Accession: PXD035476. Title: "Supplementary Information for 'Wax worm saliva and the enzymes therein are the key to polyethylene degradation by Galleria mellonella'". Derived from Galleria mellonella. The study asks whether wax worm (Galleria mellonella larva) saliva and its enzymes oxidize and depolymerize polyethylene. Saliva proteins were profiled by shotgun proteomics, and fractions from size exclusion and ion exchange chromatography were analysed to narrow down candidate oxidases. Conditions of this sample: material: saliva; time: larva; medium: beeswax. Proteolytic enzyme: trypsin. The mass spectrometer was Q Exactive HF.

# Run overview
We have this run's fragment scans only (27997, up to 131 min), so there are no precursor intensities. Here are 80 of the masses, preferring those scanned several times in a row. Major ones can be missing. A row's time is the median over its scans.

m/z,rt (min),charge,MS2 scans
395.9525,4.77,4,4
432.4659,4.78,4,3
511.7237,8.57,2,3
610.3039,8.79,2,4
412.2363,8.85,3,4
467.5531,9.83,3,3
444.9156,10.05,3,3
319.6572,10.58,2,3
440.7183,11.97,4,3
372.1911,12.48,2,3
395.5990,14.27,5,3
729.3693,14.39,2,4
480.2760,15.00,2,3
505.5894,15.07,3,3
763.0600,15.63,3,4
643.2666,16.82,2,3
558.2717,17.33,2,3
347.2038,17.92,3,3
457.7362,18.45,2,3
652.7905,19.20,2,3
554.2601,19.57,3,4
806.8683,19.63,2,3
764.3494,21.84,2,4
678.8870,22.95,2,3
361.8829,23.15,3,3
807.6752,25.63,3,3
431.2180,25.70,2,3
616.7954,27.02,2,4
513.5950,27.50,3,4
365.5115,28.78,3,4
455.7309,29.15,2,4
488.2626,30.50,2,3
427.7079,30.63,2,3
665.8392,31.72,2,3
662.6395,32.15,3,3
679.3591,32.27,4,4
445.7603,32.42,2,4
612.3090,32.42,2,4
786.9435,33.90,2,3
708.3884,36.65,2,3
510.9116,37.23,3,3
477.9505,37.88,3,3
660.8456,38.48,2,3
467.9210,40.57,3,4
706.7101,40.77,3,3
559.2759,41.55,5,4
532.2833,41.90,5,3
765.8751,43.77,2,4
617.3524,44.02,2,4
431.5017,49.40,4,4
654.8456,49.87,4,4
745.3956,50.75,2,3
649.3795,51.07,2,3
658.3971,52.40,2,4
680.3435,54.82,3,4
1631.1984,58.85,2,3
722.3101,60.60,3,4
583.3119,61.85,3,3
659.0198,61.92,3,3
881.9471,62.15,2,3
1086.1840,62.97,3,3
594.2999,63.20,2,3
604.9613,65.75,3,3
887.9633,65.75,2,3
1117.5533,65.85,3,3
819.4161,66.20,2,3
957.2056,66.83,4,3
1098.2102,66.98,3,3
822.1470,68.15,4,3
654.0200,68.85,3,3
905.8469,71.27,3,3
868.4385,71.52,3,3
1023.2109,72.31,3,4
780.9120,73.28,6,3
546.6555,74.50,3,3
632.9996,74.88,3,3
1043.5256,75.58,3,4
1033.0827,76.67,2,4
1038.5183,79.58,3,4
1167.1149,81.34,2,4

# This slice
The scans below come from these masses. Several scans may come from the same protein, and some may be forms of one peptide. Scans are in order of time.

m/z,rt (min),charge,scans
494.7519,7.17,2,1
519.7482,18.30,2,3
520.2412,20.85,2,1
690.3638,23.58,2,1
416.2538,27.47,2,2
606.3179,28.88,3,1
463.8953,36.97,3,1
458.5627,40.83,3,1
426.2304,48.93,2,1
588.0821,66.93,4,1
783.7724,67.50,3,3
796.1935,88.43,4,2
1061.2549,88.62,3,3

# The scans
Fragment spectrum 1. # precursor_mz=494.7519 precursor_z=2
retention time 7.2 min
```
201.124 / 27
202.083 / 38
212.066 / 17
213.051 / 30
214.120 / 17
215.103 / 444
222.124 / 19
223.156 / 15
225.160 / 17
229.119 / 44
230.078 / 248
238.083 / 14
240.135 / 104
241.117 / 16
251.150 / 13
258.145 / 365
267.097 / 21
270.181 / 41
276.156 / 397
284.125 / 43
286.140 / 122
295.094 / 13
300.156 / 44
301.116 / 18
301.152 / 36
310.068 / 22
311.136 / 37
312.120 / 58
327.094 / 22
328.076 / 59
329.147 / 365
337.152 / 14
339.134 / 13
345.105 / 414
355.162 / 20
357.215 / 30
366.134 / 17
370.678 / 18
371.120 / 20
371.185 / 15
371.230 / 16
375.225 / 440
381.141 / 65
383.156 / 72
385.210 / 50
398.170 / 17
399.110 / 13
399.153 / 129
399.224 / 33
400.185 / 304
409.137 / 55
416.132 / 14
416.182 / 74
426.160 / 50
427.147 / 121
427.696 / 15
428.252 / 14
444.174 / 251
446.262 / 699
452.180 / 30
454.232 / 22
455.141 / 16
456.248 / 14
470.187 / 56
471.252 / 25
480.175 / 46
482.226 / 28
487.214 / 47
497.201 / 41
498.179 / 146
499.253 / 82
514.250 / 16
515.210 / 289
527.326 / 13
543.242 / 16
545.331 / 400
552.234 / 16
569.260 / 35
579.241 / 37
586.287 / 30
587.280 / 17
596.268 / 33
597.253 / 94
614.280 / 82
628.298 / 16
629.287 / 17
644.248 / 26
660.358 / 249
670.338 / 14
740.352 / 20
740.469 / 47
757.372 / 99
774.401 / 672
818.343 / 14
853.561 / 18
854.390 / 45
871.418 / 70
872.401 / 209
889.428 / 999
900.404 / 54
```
Candidate: VDNDVAVEK (confidence 0.99)
Protein: Alaserpin isoform X7 (LOC113511617, A0A6J1WD23)
Fragment matches: y2 (276.16), y3 (375.23), y4 (446.26), y5 (545.33), y6 (660.36), y7 (774.40), y8 (889.43), b2 (215.10), b3 (329.15), b4 (444.17), b5 (543.24), b6 (614.28), y2-H2O (258.15), y3-H2O (357.22), y4-H2O (428.25), y7-NH3 (757.37), y8-H2O (871.42), y8-NH3 (872.40), b3-H2O (311.14), b3-NH3 (312.12), b4-H2O (426.16), b4-NH3 (427.15), b6-H2O (596.27), b6-NH3 (597.25), a3 (301.15), a6 (586.29), internal VE-CO (201.12), internal DN-CO (202.08), internal VE (229.12), internal DN (230.08), internal VAV (270.18), internal DVA (286.14), internal AVE (300.16), internal DND (345.11), internal DVAV (385.21), internal VAVE (399.22), internal NDVA (400.19)

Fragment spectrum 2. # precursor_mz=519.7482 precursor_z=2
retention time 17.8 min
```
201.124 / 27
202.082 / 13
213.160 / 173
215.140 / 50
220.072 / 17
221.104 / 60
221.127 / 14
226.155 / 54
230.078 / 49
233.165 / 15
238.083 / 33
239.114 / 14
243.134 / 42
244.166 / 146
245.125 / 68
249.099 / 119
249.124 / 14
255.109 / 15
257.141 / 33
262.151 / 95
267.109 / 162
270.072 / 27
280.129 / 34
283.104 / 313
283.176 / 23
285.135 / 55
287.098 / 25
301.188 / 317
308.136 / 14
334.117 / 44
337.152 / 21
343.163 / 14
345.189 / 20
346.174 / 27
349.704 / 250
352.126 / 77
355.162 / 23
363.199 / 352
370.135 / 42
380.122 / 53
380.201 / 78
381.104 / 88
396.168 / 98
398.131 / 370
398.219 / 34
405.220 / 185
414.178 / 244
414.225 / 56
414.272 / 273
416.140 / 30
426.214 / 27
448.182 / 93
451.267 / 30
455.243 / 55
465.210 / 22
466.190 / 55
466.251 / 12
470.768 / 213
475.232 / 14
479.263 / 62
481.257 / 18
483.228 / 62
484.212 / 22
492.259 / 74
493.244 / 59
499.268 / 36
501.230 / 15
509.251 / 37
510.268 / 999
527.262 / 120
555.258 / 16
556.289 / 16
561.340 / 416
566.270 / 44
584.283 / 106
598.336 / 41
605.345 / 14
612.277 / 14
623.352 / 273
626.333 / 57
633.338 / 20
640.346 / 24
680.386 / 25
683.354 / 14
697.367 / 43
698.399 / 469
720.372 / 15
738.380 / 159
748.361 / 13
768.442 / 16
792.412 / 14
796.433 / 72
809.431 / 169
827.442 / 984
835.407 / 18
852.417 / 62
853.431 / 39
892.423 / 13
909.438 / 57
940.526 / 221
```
Candidate: EGNDIFTSR (confidence 0.99)
Protein: Alaserpin isoform X7 (LOC113511617, A0A6J1WD23)
Fragment matches: y2 (262.15), y3 (363.20), y4 (510.27), y5 (623.35), y6 (738.38), y7 (852.42), y8 (909.44), b4 (416.14), y2-NH3 (245.13), y3-H2O (345.19), y3-NH3 (346.17), y4-H2O (492.26), y4-NH3 (493.24), y5-H2O (605.35), y6-H2O (720.37), y8-NH3 (892.42), b3-H2O (283.10), b4-H2O (398.13), internal GND (287.10), internal NDI (343.16)
Likely interfering peptide: VIEHFLGPK (2+), giving b2 (213.16), y2 (244.17), y3 (301.19), y4 (414.27), b4 (479.26), y5 (561.34), b5 (626.33), y6 (698.40), b7 (796.43), y7 (827.44), y8 (940.53)

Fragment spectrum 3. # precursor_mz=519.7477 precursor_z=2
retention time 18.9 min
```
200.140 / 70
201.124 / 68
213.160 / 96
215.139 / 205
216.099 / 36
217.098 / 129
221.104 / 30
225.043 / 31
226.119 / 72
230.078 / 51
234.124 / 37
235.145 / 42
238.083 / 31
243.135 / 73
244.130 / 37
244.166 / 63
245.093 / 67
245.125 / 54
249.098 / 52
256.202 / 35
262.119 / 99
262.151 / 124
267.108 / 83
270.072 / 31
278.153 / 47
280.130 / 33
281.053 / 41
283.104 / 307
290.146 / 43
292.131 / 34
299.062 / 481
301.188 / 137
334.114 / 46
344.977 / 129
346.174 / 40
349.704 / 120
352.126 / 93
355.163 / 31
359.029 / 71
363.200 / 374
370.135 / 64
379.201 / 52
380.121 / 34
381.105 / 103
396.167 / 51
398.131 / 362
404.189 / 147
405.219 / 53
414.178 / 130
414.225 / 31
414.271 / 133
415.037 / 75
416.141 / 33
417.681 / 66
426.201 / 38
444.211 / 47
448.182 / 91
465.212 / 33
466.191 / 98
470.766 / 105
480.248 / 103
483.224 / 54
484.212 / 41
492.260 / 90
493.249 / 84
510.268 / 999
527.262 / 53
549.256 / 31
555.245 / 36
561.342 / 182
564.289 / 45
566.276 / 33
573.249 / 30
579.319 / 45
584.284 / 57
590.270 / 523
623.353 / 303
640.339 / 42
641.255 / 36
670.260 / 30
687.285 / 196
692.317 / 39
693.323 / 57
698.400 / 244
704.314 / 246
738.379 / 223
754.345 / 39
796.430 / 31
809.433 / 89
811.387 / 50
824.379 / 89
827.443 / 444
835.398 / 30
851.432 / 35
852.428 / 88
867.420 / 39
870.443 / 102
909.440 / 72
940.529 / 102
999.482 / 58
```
The same precursor as scan 2. Recurring here: scan 2's b4, y2, y3, y4, y5, y6, y7 and y8.
Candidate: EGNDIFTSR (confidence 0.99)
Protein: Alaserpin isoform X7 (LOC113511617, A0A6J1WD23)
Fragment matches: y2 (262.15), y3 (363.20), y4 (510.27), y5 (623.35), y6 (738.38), y7 (852.43), y8 (909.44), b4 (416.14), y2-NH3 (245.13), y3-NH3 (346.17), y4-H2O (492.26), y7-NH3 (835.40), b3-H2O (283.10), b4-H2O (398.13)

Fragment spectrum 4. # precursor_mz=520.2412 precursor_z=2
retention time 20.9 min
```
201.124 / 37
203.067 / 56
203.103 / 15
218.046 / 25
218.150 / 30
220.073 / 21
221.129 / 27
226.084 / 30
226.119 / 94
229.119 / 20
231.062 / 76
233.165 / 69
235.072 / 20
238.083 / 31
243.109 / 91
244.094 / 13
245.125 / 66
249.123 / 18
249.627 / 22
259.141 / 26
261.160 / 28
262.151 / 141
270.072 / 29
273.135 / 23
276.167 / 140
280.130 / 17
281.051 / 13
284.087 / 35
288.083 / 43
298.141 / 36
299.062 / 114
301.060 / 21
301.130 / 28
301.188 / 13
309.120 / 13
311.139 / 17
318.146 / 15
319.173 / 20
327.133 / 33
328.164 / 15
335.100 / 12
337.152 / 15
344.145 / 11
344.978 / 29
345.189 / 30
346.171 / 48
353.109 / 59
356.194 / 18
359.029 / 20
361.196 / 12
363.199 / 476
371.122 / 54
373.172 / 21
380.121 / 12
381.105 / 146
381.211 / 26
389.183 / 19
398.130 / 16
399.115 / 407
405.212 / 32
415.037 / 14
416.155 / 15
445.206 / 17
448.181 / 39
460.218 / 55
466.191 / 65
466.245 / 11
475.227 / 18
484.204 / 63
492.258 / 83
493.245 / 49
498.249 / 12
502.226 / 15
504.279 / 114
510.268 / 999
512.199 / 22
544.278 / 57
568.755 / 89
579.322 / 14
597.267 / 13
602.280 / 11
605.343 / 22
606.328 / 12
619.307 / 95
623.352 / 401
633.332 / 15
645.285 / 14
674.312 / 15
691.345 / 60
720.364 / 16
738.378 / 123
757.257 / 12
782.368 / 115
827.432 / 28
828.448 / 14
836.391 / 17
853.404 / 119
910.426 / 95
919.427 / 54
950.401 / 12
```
Against scan 2, this peptide measures about 0.99 Da heavier. Shared peaks include scan 2's y2, y3, y4, y5 and y6. Moved by the same mass: scan 2's y7 to 853.40, y8 to 910.43.
Candidate: EGN[Deamidated]DIFTSR (confidence 0.99)
Protein: Alaserpin isoform X7 (LOC113511617, A0A6J1WD23)
Fragment matches: y2 (262.15), y3 (363.20), y4 (510.27), y5 (623.35), y6 (738.38), y7 (853.40), y8 (910.43), y2-NH3 (245.13), y3-H2O (345.19), y3-NH3 (346.17), y4-H2O (492.26), y4-NH3 (493.25), y5-H2O (605.34), y5-NH3 (606.33), y6-H2O (720.36), b3-H2O (284.09), b4-H2O (399.12), b5-H2O (512.20), internal DI-CO (201.12), internal N[Deamidated]D-CO (203.07), internal FT-CO (221.13), internal DI (229.12), internal N[Deamidated]D (231.06), internal IF-CO (233.17), internal FT (249.12), internal IF (261.16), internal GN[Deamidated]D (288.08), internal N[Deamidated]DI (344.15)

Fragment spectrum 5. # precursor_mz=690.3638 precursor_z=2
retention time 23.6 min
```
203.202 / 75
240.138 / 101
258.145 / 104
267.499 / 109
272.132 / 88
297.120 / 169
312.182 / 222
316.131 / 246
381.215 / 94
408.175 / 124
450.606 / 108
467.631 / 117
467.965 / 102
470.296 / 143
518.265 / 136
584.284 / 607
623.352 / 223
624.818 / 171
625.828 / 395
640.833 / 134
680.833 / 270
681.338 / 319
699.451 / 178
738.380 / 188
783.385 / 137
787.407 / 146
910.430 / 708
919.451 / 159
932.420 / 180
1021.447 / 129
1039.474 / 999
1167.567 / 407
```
Against scan 4, the neutral mass is about 340.25 Da heavier. The peaks in common include scan 4's y5, y6 and y8.
Candidate: VLKEGN[Deamidated]DIFTSR (confidence 0.98)
Protein: Alaserpin isoform X7 (LOC113511617, A0A6J1WD23)
Fragment matches: y5 (623.35), y6 (738.38), y8 (910.43), y9 (1039.47), y10 (1167.57), y10++ (584.28), y11++ (640.83), b4 (470.30), internal KE (258.15)

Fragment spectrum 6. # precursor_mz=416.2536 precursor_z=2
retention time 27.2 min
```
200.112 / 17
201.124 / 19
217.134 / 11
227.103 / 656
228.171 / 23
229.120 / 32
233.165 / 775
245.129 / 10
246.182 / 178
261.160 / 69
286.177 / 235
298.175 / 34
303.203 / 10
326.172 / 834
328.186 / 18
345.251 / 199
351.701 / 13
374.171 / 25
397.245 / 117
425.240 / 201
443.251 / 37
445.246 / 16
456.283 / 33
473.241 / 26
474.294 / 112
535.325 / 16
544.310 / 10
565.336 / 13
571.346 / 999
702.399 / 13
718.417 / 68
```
Candidate: LFPEVVK (confidence 0.99)
Protein: Alaserpin isoform X7 (LOC113511617, A0A6J1WD23)
Fragment matches: y2 (246.18), y3 (345.25), y4 (474.29), y5 (571.35), y5++ (286.18), y6 (718.42), b2 (261.16), y2-H2O (228.17), y4-H2O (456.28), a2 (233.17), internal EV-CO (201.12), internal FP-CO (217.13), internal PE (227.10), internal EV (229.12), internal FP (245.13), internal PEV (326.17), internal EVV (328.19), internal FPE (374.17), internal PEVV (425.24), internal FPEV (473.24)

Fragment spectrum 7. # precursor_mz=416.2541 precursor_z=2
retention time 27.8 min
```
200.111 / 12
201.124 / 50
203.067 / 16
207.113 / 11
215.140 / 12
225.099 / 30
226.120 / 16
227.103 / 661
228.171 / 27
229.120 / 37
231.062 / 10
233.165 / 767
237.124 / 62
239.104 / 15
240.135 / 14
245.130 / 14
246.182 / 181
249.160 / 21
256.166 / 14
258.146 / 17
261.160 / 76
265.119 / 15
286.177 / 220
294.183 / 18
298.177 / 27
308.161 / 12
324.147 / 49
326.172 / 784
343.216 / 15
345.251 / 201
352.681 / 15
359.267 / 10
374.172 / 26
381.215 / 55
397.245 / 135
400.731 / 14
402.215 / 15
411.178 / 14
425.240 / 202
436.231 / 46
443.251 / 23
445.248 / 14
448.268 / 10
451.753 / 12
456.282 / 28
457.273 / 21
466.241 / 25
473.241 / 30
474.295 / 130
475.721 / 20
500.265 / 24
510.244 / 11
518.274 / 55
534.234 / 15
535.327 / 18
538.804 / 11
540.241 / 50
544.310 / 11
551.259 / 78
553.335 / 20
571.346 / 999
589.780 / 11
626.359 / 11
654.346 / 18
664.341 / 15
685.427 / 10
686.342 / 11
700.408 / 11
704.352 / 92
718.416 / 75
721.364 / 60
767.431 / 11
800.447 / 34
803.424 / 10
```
The same precursor as scan 6. Recurring here: that scan's b2, y2, y3, y4, y5, y5++ and y6.
Candidate: LFPEVVK (confidence 0.98)
Protein: Alaserpin isoform X7 (LOC113511617, A0A6J1WD23)
Fragment matches: y2 (246.18), y3 (345.25), y4 (474.30), y5 (571.35), y5++ (286.18), y6 (718.42), b2 (261.16), y2-H2O (228.17), y4-H2O (456.28), y5-H2O (553.34), y6-H2O (700.41), a2 (233.17), internal EV-CO (201.12), internal PE (227.10), internal EV (229.12), internal FP (245.13), internal PEV-H2O (308.16), internal PEV (326.17), internal FPE (374.17), internal PEVV (425.24), internal FPEV (473.24)

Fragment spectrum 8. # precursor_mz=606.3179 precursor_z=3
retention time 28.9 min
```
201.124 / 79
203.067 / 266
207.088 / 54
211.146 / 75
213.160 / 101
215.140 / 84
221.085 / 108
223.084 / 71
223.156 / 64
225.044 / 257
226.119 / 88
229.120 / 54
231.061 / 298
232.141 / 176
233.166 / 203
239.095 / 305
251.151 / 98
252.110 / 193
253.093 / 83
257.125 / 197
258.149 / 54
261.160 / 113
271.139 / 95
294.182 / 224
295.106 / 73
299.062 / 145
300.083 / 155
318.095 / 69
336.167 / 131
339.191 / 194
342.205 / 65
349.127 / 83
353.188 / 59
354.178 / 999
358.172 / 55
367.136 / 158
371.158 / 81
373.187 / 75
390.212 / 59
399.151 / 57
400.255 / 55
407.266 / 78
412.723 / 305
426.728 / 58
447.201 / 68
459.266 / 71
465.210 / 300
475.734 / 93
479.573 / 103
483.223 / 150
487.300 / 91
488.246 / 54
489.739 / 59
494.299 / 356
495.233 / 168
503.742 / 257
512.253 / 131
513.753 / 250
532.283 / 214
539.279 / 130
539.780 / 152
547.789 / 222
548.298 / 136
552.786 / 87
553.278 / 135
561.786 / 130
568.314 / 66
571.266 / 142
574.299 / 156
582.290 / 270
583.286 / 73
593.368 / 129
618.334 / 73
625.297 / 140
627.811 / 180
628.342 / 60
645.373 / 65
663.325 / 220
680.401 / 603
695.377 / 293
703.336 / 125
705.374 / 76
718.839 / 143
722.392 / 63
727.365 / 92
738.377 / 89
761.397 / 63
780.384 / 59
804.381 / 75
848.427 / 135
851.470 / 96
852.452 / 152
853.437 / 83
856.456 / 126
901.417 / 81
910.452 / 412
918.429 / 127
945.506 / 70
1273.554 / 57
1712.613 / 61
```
Candidate: HNDKPLFNGVIVEPTH (confidence 0.99)
Protein: a variant or close relative of Alaserpin isoform X7 (LOC113511617, A0A6J1WD23)
Fragment matches: y2 (257.13), y3 (354.18), y4 (483.22), y5 (582.29), y6 (695.38), y8 (851.47), b2 (252.11), b3 (367.14), b4 (495.23), b6 (705.37), b6++ (353.19), b7 (852.45), b7++ (426.73), b9++ (512.25), b10++ (561.79), b11++ (618.33), y3-H2O (336.17), y4-H2O (465.21), y6-H2O++ (339.19), y10-H2O++ (547.79), b3-H2O (349.13), b9-NH3++ (503.74), b10-H2O++ (552.79), b10-NH3++ (553.28), internal NGV (271.14), internal IVE (342.21), internal NDK (358.17)

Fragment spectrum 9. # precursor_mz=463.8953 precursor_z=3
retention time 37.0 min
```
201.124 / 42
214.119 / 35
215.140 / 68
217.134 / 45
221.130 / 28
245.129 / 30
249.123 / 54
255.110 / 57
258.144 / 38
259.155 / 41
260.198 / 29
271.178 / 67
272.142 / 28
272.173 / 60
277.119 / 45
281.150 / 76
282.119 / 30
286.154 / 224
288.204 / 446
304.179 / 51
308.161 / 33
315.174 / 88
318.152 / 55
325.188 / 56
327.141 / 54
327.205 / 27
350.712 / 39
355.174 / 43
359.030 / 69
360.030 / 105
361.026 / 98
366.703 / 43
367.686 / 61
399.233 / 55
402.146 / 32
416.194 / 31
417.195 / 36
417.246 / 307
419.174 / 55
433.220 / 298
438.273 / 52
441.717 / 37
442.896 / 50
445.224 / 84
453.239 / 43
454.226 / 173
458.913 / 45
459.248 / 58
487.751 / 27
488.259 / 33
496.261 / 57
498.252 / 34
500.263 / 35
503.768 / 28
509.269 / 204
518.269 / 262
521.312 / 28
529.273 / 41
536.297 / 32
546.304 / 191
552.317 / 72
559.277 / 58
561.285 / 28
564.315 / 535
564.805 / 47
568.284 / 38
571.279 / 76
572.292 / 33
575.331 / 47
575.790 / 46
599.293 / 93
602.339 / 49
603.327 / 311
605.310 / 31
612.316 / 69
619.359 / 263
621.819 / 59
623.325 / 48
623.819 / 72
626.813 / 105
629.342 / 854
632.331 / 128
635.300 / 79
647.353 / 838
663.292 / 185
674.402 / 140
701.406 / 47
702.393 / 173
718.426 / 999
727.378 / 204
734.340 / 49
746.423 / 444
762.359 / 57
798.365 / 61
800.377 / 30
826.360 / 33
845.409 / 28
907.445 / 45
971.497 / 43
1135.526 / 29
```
Candidate: M[Oxidation]DRPFYFEIR (confidence 0.99)
Protein: a variant or close relative of Alaserpin isoform X7 (LOC113511617, A0A6J1WD23)
Fragment matches: y2 (288.20), y3 (417.25), y4 (564.32), y5 (727.38), y7 (971.50), y9++ (621.82), b3 (419.17), b5 (663.29), b6 (826.36), y2-NH3 (271.18), y3-H2O (399.23), y4-H2O (546.30), b3-CH4SO (355.17), b3-NH3 (402.15), b5-CH4SO (599.29), b6-CH4SO (762.36), a5 (635.30), a6 (798.37)

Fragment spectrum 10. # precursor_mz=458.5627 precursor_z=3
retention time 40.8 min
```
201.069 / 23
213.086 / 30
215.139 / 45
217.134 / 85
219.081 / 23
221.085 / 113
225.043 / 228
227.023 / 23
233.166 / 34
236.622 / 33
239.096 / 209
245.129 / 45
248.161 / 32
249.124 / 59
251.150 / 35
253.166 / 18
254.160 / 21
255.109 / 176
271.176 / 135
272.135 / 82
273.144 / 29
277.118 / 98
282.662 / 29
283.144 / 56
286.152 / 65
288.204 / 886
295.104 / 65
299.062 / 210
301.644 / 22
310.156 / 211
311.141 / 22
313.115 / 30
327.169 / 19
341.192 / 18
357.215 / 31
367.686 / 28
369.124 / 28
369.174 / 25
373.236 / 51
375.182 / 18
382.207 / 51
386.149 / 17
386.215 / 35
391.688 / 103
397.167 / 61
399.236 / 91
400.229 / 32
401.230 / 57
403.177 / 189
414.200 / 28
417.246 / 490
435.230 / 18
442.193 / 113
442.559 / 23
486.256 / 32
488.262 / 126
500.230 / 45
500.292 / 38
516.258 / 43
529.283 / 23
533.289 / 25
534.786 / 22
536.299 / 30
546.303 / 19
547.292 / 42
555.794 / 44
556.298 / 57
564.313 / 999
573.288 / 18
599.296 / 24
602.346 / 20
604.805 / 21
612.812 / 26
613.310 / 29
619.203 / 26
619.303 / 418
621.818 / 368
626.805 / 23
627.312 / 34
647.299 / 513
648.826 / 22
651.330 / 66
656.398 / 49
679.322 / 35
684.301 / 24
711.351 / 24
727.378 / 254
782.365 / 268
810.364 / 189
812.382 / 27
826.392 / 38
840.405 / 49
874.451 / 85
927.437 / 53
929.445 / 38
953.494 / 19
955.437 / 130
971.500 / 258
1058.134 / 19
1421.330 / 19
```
Compared with scan 9, the neutral mass is about 16.00 Da lighter. The peaks in common include that scan's y2, y3, y4, y5, y7 and y9++. Moved by the same mass: scan 9's b3 to 403.18, b5 to 647.30, b6 to 810.36.
Candidate: MDRPFYFEIR (confidence 0.99)
Protein: a variant or close relative of Alaserpin isoform X7 (LOC113511617, A0A6J1WD23)
Fragment matches: y2 (288.20), y3 (417.25), y4 (564.31), y4++ (282.66), y5 (727.38), y6 (874.45), y7 (971.50), y7++ (486.26), y9++ (621.82), b3 (403.18), b4 (500.23), b5 (647.30), b6 (810.36), y2-NH3 (271.18), y3-H2O (399.24), y4-H2O (546.30), y4-NH3 (547.29), y7-H2O (953.49), y8-NH3++ (555.79), y9-H2O++ (612.81), y9-NH3++ (613.31), b3-NH3 (386.15), a2 (219.08), a3 (375.18), a5 (619.30), a6 (782.37), internal PF-CO (217.13), internal PF (245.13), internal FE-CO (249.12), internal RP (254.16), internal DR (272.14), internal FE (277.12), internal FY-CO (283.14), internal FY (311.14), internal RPF (401.23), internal DRPF (516.26), internal PFYFE (684.30), y8-NH3++ isotope (556.30)

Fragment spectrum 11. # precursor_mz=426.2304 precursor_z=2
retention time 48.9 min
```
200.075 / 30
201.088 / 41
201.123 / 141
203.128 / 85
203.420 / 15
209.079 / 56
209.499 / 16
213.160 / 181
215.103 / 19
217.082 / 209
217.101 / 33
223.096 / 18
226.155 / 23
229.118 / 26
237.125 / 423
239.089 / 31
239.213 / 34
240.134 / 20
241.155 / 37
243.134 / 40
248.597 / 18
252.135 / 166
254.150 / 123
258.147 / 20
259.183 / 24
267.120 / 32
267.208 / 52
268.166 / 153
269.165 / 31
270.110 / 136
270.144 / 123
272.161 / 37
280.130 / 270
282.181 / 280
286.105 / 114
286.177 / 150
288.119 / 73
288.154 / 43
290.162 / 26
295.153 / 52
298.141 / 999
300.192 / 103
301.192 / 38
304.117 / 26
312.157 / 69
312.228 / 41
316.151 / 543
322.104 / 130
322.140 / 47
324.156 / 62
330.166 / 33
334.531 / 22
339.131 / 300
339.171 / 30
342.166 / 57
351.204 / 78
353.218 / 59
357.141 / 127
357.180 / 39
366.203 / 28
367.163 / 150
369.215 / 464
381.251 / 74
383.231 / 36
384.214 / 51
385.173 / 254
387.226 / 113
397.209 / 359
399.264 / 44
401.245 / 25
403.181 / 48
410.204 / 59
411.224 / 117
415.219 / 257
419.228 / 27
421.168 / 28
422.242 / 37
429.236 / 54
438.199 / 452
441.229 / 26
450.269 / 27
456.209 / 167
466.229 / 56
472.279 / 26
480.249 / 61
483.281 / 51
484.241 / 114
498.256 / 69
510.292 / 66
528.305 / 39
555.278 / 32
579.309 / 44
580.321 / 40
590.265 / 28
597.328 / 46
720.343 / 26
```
Candidate: ESVVLSAF (confidence 0.95)
Protein: Alaserpin isoform X7 (LOC113511617, A0A6J1WD23)
Fragment matches: y2 (237.13), y3 (324.16), b2 (217.08), b3 (316.15), b4 (415.22), b5 (528.31), y4-H2O (419.23), b3-H2O (298.14), b4-H2O (397.21), b5-H2O (510.29), b6-H2O (597.33), a3 (288.15), a4 (387.23), internal LSA-H2O (254.15), internal SVV-H2O (268.17), internal LSA (272.16), internal VLS-H2O (282.18), internal SVV (286.18), internal VLS (300.19), internal VVL (312.23), internal SVVL (399.26)

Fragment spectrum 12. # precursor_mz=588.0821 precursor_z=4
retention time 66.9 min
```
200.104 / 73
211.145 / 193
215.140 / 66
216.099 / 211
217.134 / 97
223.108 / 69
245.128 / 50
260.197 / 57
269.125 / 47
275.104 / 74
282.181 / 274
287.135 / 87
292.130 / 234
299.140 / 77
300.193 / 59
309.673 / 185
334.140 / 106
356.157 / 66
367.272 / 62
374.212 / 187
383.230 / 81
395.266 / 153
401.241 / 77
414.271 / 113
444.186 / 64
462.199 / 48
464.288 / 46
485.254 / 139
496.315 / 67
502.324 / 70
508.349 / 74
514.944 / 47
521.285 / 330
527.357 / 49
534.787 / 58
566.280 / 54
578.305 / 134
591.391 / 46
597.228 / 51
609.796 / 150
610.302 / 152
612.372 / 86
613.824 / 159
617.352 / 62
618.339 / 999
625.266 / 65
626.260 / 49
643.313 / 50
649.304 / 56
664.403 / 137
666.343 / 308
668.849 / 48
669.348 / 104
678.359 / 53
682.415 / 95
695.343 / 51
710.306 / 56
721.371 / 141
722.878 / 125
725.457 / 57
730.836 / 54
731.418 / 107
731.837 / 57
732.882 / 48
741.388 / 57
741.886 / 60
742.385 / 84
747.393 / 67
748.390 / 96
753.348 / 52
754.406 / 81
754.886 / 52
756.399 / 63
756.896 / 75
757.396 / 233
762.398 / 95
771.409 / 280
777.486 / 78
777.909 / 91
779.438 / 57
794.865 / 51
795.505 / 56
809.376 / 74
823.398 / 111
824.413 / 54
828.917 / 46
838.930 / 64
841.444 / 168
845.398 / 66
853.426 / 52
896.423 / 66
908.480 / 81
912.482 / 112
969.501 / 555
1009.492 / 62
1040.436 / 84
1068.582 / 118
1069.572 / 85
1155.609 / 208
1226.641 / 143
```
Candidate: SVLTPLALLSQASVGASHDELLK (confidence 0.99)
Protein: Alaserpin isoform X7 (LOC113511617, A0A6J1WD23)
Fragment matches: y2 (260.20), y4 (502.32), y5 (617.35), y6 (754.41), y7 (841.44), y8 (912.48), y9 (969.50), y9++ (485.25), y10 (1068.58), y10++ (534.79), y11 (1155.61), y11++ (578.31), y12 (1226.64), y12++ (613.82), y14++ (721.37), y15++ (777.91), b3 (300.19), b4 (401.24), b7 (682.42), b8 (795.51), y7-NH3 (824.41), y13-H2O++ (668.85), y13-NH3++ (669.35), b3-H2O (282.18), b4-H2O (383.23), b7-H2O (664.40), b8-H2O (777.49), internal GAS (216.10), internal SQA-H2O (269.13), internal SQA (287.14), internal PLAL (395.27), internal PLALL (508.35)

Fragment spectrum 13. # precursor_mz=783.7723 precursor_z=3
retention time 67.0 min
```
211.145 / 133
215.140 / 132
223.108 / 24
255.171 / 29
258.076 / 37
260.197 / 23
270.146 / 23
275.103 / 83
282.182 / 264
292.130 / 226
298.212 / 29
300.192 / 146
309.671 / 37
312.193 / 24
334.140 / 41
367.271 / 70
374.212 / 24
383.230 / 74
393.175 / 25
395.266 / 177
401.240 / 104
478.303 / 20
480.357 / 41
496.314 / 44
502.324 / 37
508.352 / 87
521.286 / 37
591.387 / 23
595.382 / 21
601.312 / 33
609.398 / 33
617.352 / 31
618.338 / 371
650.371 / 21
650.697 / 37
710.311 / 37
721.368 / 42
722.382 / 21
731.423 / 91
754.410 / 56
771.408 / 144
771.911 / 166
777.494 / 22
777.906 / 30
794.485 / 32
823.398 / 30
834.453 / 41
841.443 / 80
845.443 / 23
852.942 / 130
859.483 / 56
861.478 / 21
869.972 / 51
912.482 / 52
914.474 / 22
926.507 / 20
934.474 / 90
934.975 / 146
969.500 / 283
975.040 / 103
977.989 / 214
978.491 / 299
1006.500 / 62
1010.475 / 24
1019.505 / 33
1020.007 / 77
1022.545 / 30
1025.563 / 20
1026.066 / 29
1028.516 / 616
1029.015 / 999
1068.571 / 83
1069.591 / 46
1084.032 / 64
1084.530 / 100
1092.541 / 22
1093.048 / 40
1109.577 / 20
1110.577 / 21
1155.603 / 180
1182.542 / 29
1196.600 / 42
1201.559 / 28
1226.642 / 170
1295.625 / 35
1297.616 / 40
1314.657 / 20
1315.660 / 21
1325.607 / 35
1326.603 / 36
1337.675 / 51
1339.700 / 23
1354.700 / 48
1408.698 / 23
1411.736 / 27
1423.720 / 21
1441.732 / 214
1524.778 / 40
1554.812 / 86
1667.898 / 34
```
The same neutral mass as scan 12, at another charge and at about the same time. Recurring here: that scan's y7, y8, y9, y10, y11, y12, y14++ and y15++.
Candidate: SVLTPLALLSQASVGASHDELLK (confidence 0.99)
Protein: Alaserpin isoform X7 (LOC113511617, A0A6J1WD23)
Fragment matches: y2 (260.20), y4 (502.32), y5 (617.35), y6 (754.41), y7 (841.44), y8 (912.48), y9 (969.50), y10 (1068.57), y11 (1155.60), y12 (1226.64), y13 (1354.70), y14 (1441.73), y14++ (721.37), y15 (1554.81), y15++ (777.91), y16 (1667.90), y16++ (834.45), y17++ (869.97), y18++ (926.51), y19++ (975.04), y20++ (1025.56), b3 (300.19), b4 (401.24), y13-NH3 (1337.68), y14-H2O (1423.72), b3-H2O (282.18), b4-H2O (383.23), b8-H2O (777.49), internal LAL (298.21), internal LTP (312.19), internal PLAL (395.27), internal PLALL (508.35), internal PLALLS (595.38), y20++ isotope (1026.07)

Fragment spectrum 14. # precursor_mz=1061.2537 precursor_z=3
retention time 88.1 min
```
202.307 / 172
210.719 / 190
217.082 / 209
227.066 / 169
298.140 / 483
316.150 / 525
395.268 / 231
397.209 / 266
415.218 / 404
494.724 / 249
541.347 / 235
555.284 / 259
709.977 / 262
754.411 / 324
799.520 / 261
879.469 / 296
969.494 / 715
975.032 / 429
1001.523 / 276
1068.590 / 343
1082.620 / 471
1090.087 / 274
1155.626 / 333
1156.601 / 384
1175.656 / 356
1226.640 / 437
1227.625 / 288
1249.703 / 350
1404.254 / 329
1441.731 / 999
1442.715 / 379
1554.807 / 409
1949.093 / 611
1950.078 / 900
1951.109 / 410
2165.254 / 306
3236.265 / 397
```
Against scan 12, the neutral mass is about 832.44 Da heavier. Recurring here: that scan's y6, y9 and y12.
Candidate: ESVVLSAFSVLTPLALLSQASVGASHDELLK (confidence 0.90)
Protein: Alaserpin isoform X7 (LOC113511617, A0A6J1WD23)
Fragment matches: y6 (754.41), y9 (969.49), y12 (1226.64), y14 (1441.73), y15 (1554.81), y19 (1949.09), y19++ (975.03), b2 (217.08), b3 (316.15), b4 (415.22), b3-H2O (298.14), b4-H2O (397.21), b10-H2O (1001.52), internal PLAL (395.27)

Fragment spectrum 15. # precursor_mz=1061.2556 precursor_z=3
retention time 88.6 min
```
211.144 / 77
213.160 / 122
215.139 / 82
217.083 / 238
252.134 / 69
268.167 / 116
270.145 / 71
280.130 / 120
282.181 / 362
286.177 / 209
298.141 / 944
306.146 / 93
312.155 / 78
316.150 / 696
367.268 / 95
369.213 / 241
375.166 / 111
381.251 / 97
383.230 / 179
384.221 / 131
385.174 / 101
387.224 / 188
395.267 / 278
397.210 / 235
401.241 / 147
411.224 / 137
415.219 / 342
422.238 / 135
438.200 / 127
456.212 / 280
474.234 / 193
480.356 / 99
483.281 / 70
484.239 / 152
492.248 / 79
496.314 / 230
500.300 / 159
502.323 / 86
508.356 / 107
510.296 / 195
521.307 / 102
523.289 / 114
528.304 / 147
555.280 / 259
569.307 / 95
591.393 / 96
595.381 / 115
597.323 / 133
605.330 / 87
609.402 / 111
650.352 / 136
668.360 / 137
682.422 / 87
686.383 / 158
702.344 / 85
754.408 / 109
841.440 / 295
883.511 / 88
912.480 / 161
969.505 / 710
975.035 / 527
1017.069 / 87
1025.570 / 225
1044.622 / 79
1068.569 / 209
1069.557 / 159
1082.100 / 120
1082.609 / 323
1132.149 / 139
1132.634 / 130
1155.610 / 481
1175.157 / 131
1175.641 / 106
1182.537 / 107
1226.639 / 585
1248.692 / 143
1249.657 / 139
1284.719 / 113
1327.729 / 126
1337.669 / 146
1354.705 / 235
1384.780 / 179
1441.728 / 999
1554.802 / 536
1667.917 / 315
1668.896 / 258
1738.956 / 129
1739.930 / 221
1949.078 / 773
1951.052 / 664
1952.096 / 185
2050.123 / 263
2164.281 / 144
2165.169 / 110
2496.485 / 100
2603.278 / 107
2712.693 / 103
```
The same precursor as scan 14. Recurring here: that scan's b4, y6, y9, y12, y14, y15, y19 and y19++.
Candidate: ESVVLSAFSVLTPLALLSQASVGASHDELLK (confidence 0.99)
Protein: Alaserpin isoform X7 (LOC113511617, A0A6J1WD23)
Fragment matches: y4 (502.32), y6 (754.41), y7 (841.44), y8 (912.48), y9 (969.51), y10 (1068.57), y11 (1155.61), y12 (1226.64), y13 (1354.71), y14 (1441.73), y15 (1554.80), y16 (1667.92), y17 (1738.96), y19 (1949.08), y19++ (975.04), y20 (2050.12), y20++ (1025.57), y21++ (1082.10), y23++ (1175.16), y24++ (1248.69), y26++ (1327.73), b2 (217.08), b3 (316.15), b4 (415.22), b5 (528.30), b7 (686.38), b11 (1132.63), y11-H2O++ (569.31), y13-NH3 (1337.67), b3-H2O (298.14), b4-H2O (397.21), b5-H2O (510.30), b6-H2O (597.32), b7-H2O (668.36), a4 (387.22), internal PL (211.14), internal VL (213.16), internal LT (215.14), internal SVV-H2O (268.17), internal PLA (282.18), internal SVV (286.18), internal SAF (306.15), internal TPLA (383.23), internal PLAL (395.27), internal SVLT (401.24), internal PLALLS (595.38)

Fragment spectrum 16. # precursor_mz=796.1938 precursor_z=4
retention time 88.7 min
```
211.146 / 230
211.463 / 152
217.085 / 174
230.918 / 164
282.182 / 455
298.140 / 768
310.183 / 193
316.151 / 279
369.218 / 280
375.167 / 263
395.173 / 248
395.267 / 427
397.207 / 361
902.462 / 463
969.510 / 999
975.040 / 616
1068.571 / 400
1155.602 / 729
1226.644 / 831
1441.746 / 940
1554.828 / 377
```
Same neutral mass as scan 15, at another charge and at about the same time. Recurring here: that scan's b3, y9, y10, y11, y12, y14, y15 and y19++.
Candidate: ESVVLSAFSVLTPLALLSQASVGASHDELLK (confidence 0.90)
Protein: Alaserpin isoform X7 (LOC113511617, A0A6J1WD23)
Fragment matches: y9 (969.51), y10 (1068.57), y11 (1155.60), y12 (1226.64), y14 (1441.75), y15 (1554.83), y19++ (975.04), b2 (217.09), b3 (316.15), b3-H2O (298.14), b4-H2O (397.21), b9-H2O (902.46), internal PL (211.15), internal PLA (282.18), internal PLAL (395.27)

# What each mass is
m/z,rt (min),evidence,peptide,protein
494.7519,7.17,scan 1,VDNDVAVEK,Alaserpin isoform X7 (A0A6J1WD23)
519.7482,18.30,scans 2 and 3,EGNDIFTSR,Alaserpin isoform X7 (A0A6J1WD23)
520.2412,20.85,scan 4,EGN[Deamidated]DIFTSR,Alaserpin isoform X7 (A0A6J1WD23)
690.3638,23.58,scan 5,VLKEGN[Deamidated]DIFTSR,Alaserpin isoform X7 (A0A6J1WD23)
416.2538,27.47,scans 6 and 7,LFPEVVK,Alaserpin isoform X7 (A0A6J1WD23)
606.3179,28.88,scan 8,HNDKPLFNGVIVEPTH,a variant or close relative of Alaserpin isoform X7 (A0A6J1WD23)
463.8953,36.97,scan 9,M[Oxidation]DRPFYFEIR,a variant or close relative of Alaserpin isoform X7 (A0A6J1WD23)
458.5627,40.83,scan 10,MDRPFYFEIR,a variant or close relative of Alaserpin isoform X7 (A0A6J1WD23)
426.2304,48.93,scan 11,ESVVLSAF,Alaserpin isoform X7 (A0A6J1WD23)
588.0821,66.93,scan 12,SVLTPLALLSQASVGASHDELLK,Alaserpin isoform X7 (A0A6J1WD23)
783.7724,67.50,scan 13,SVLTPLALLSQASVGASHDELLK,Alaserpin isoform X7 (A0A6J1WD23)
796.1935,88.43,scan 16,ESVVLSAFSVLTPLALLSQASVGASHDELLK,Alaserpin isoform X7 (A0A6J1WD23)
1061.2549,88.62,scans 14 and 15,ESVVLSAFSVLTPLALLSQASVGASHDELLK,Alaserpin isoform X7 (A0A6J1WD23)

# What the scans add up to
- Scans 1, 2, 3, 4, 5, 6, 7, 8, 9, 10, 11, 12, 13, 14, 15 and 16: 9 peptides of Alaserpin isoform X7 (LOC113511617, A0A6J1WD23) or of its close relatives.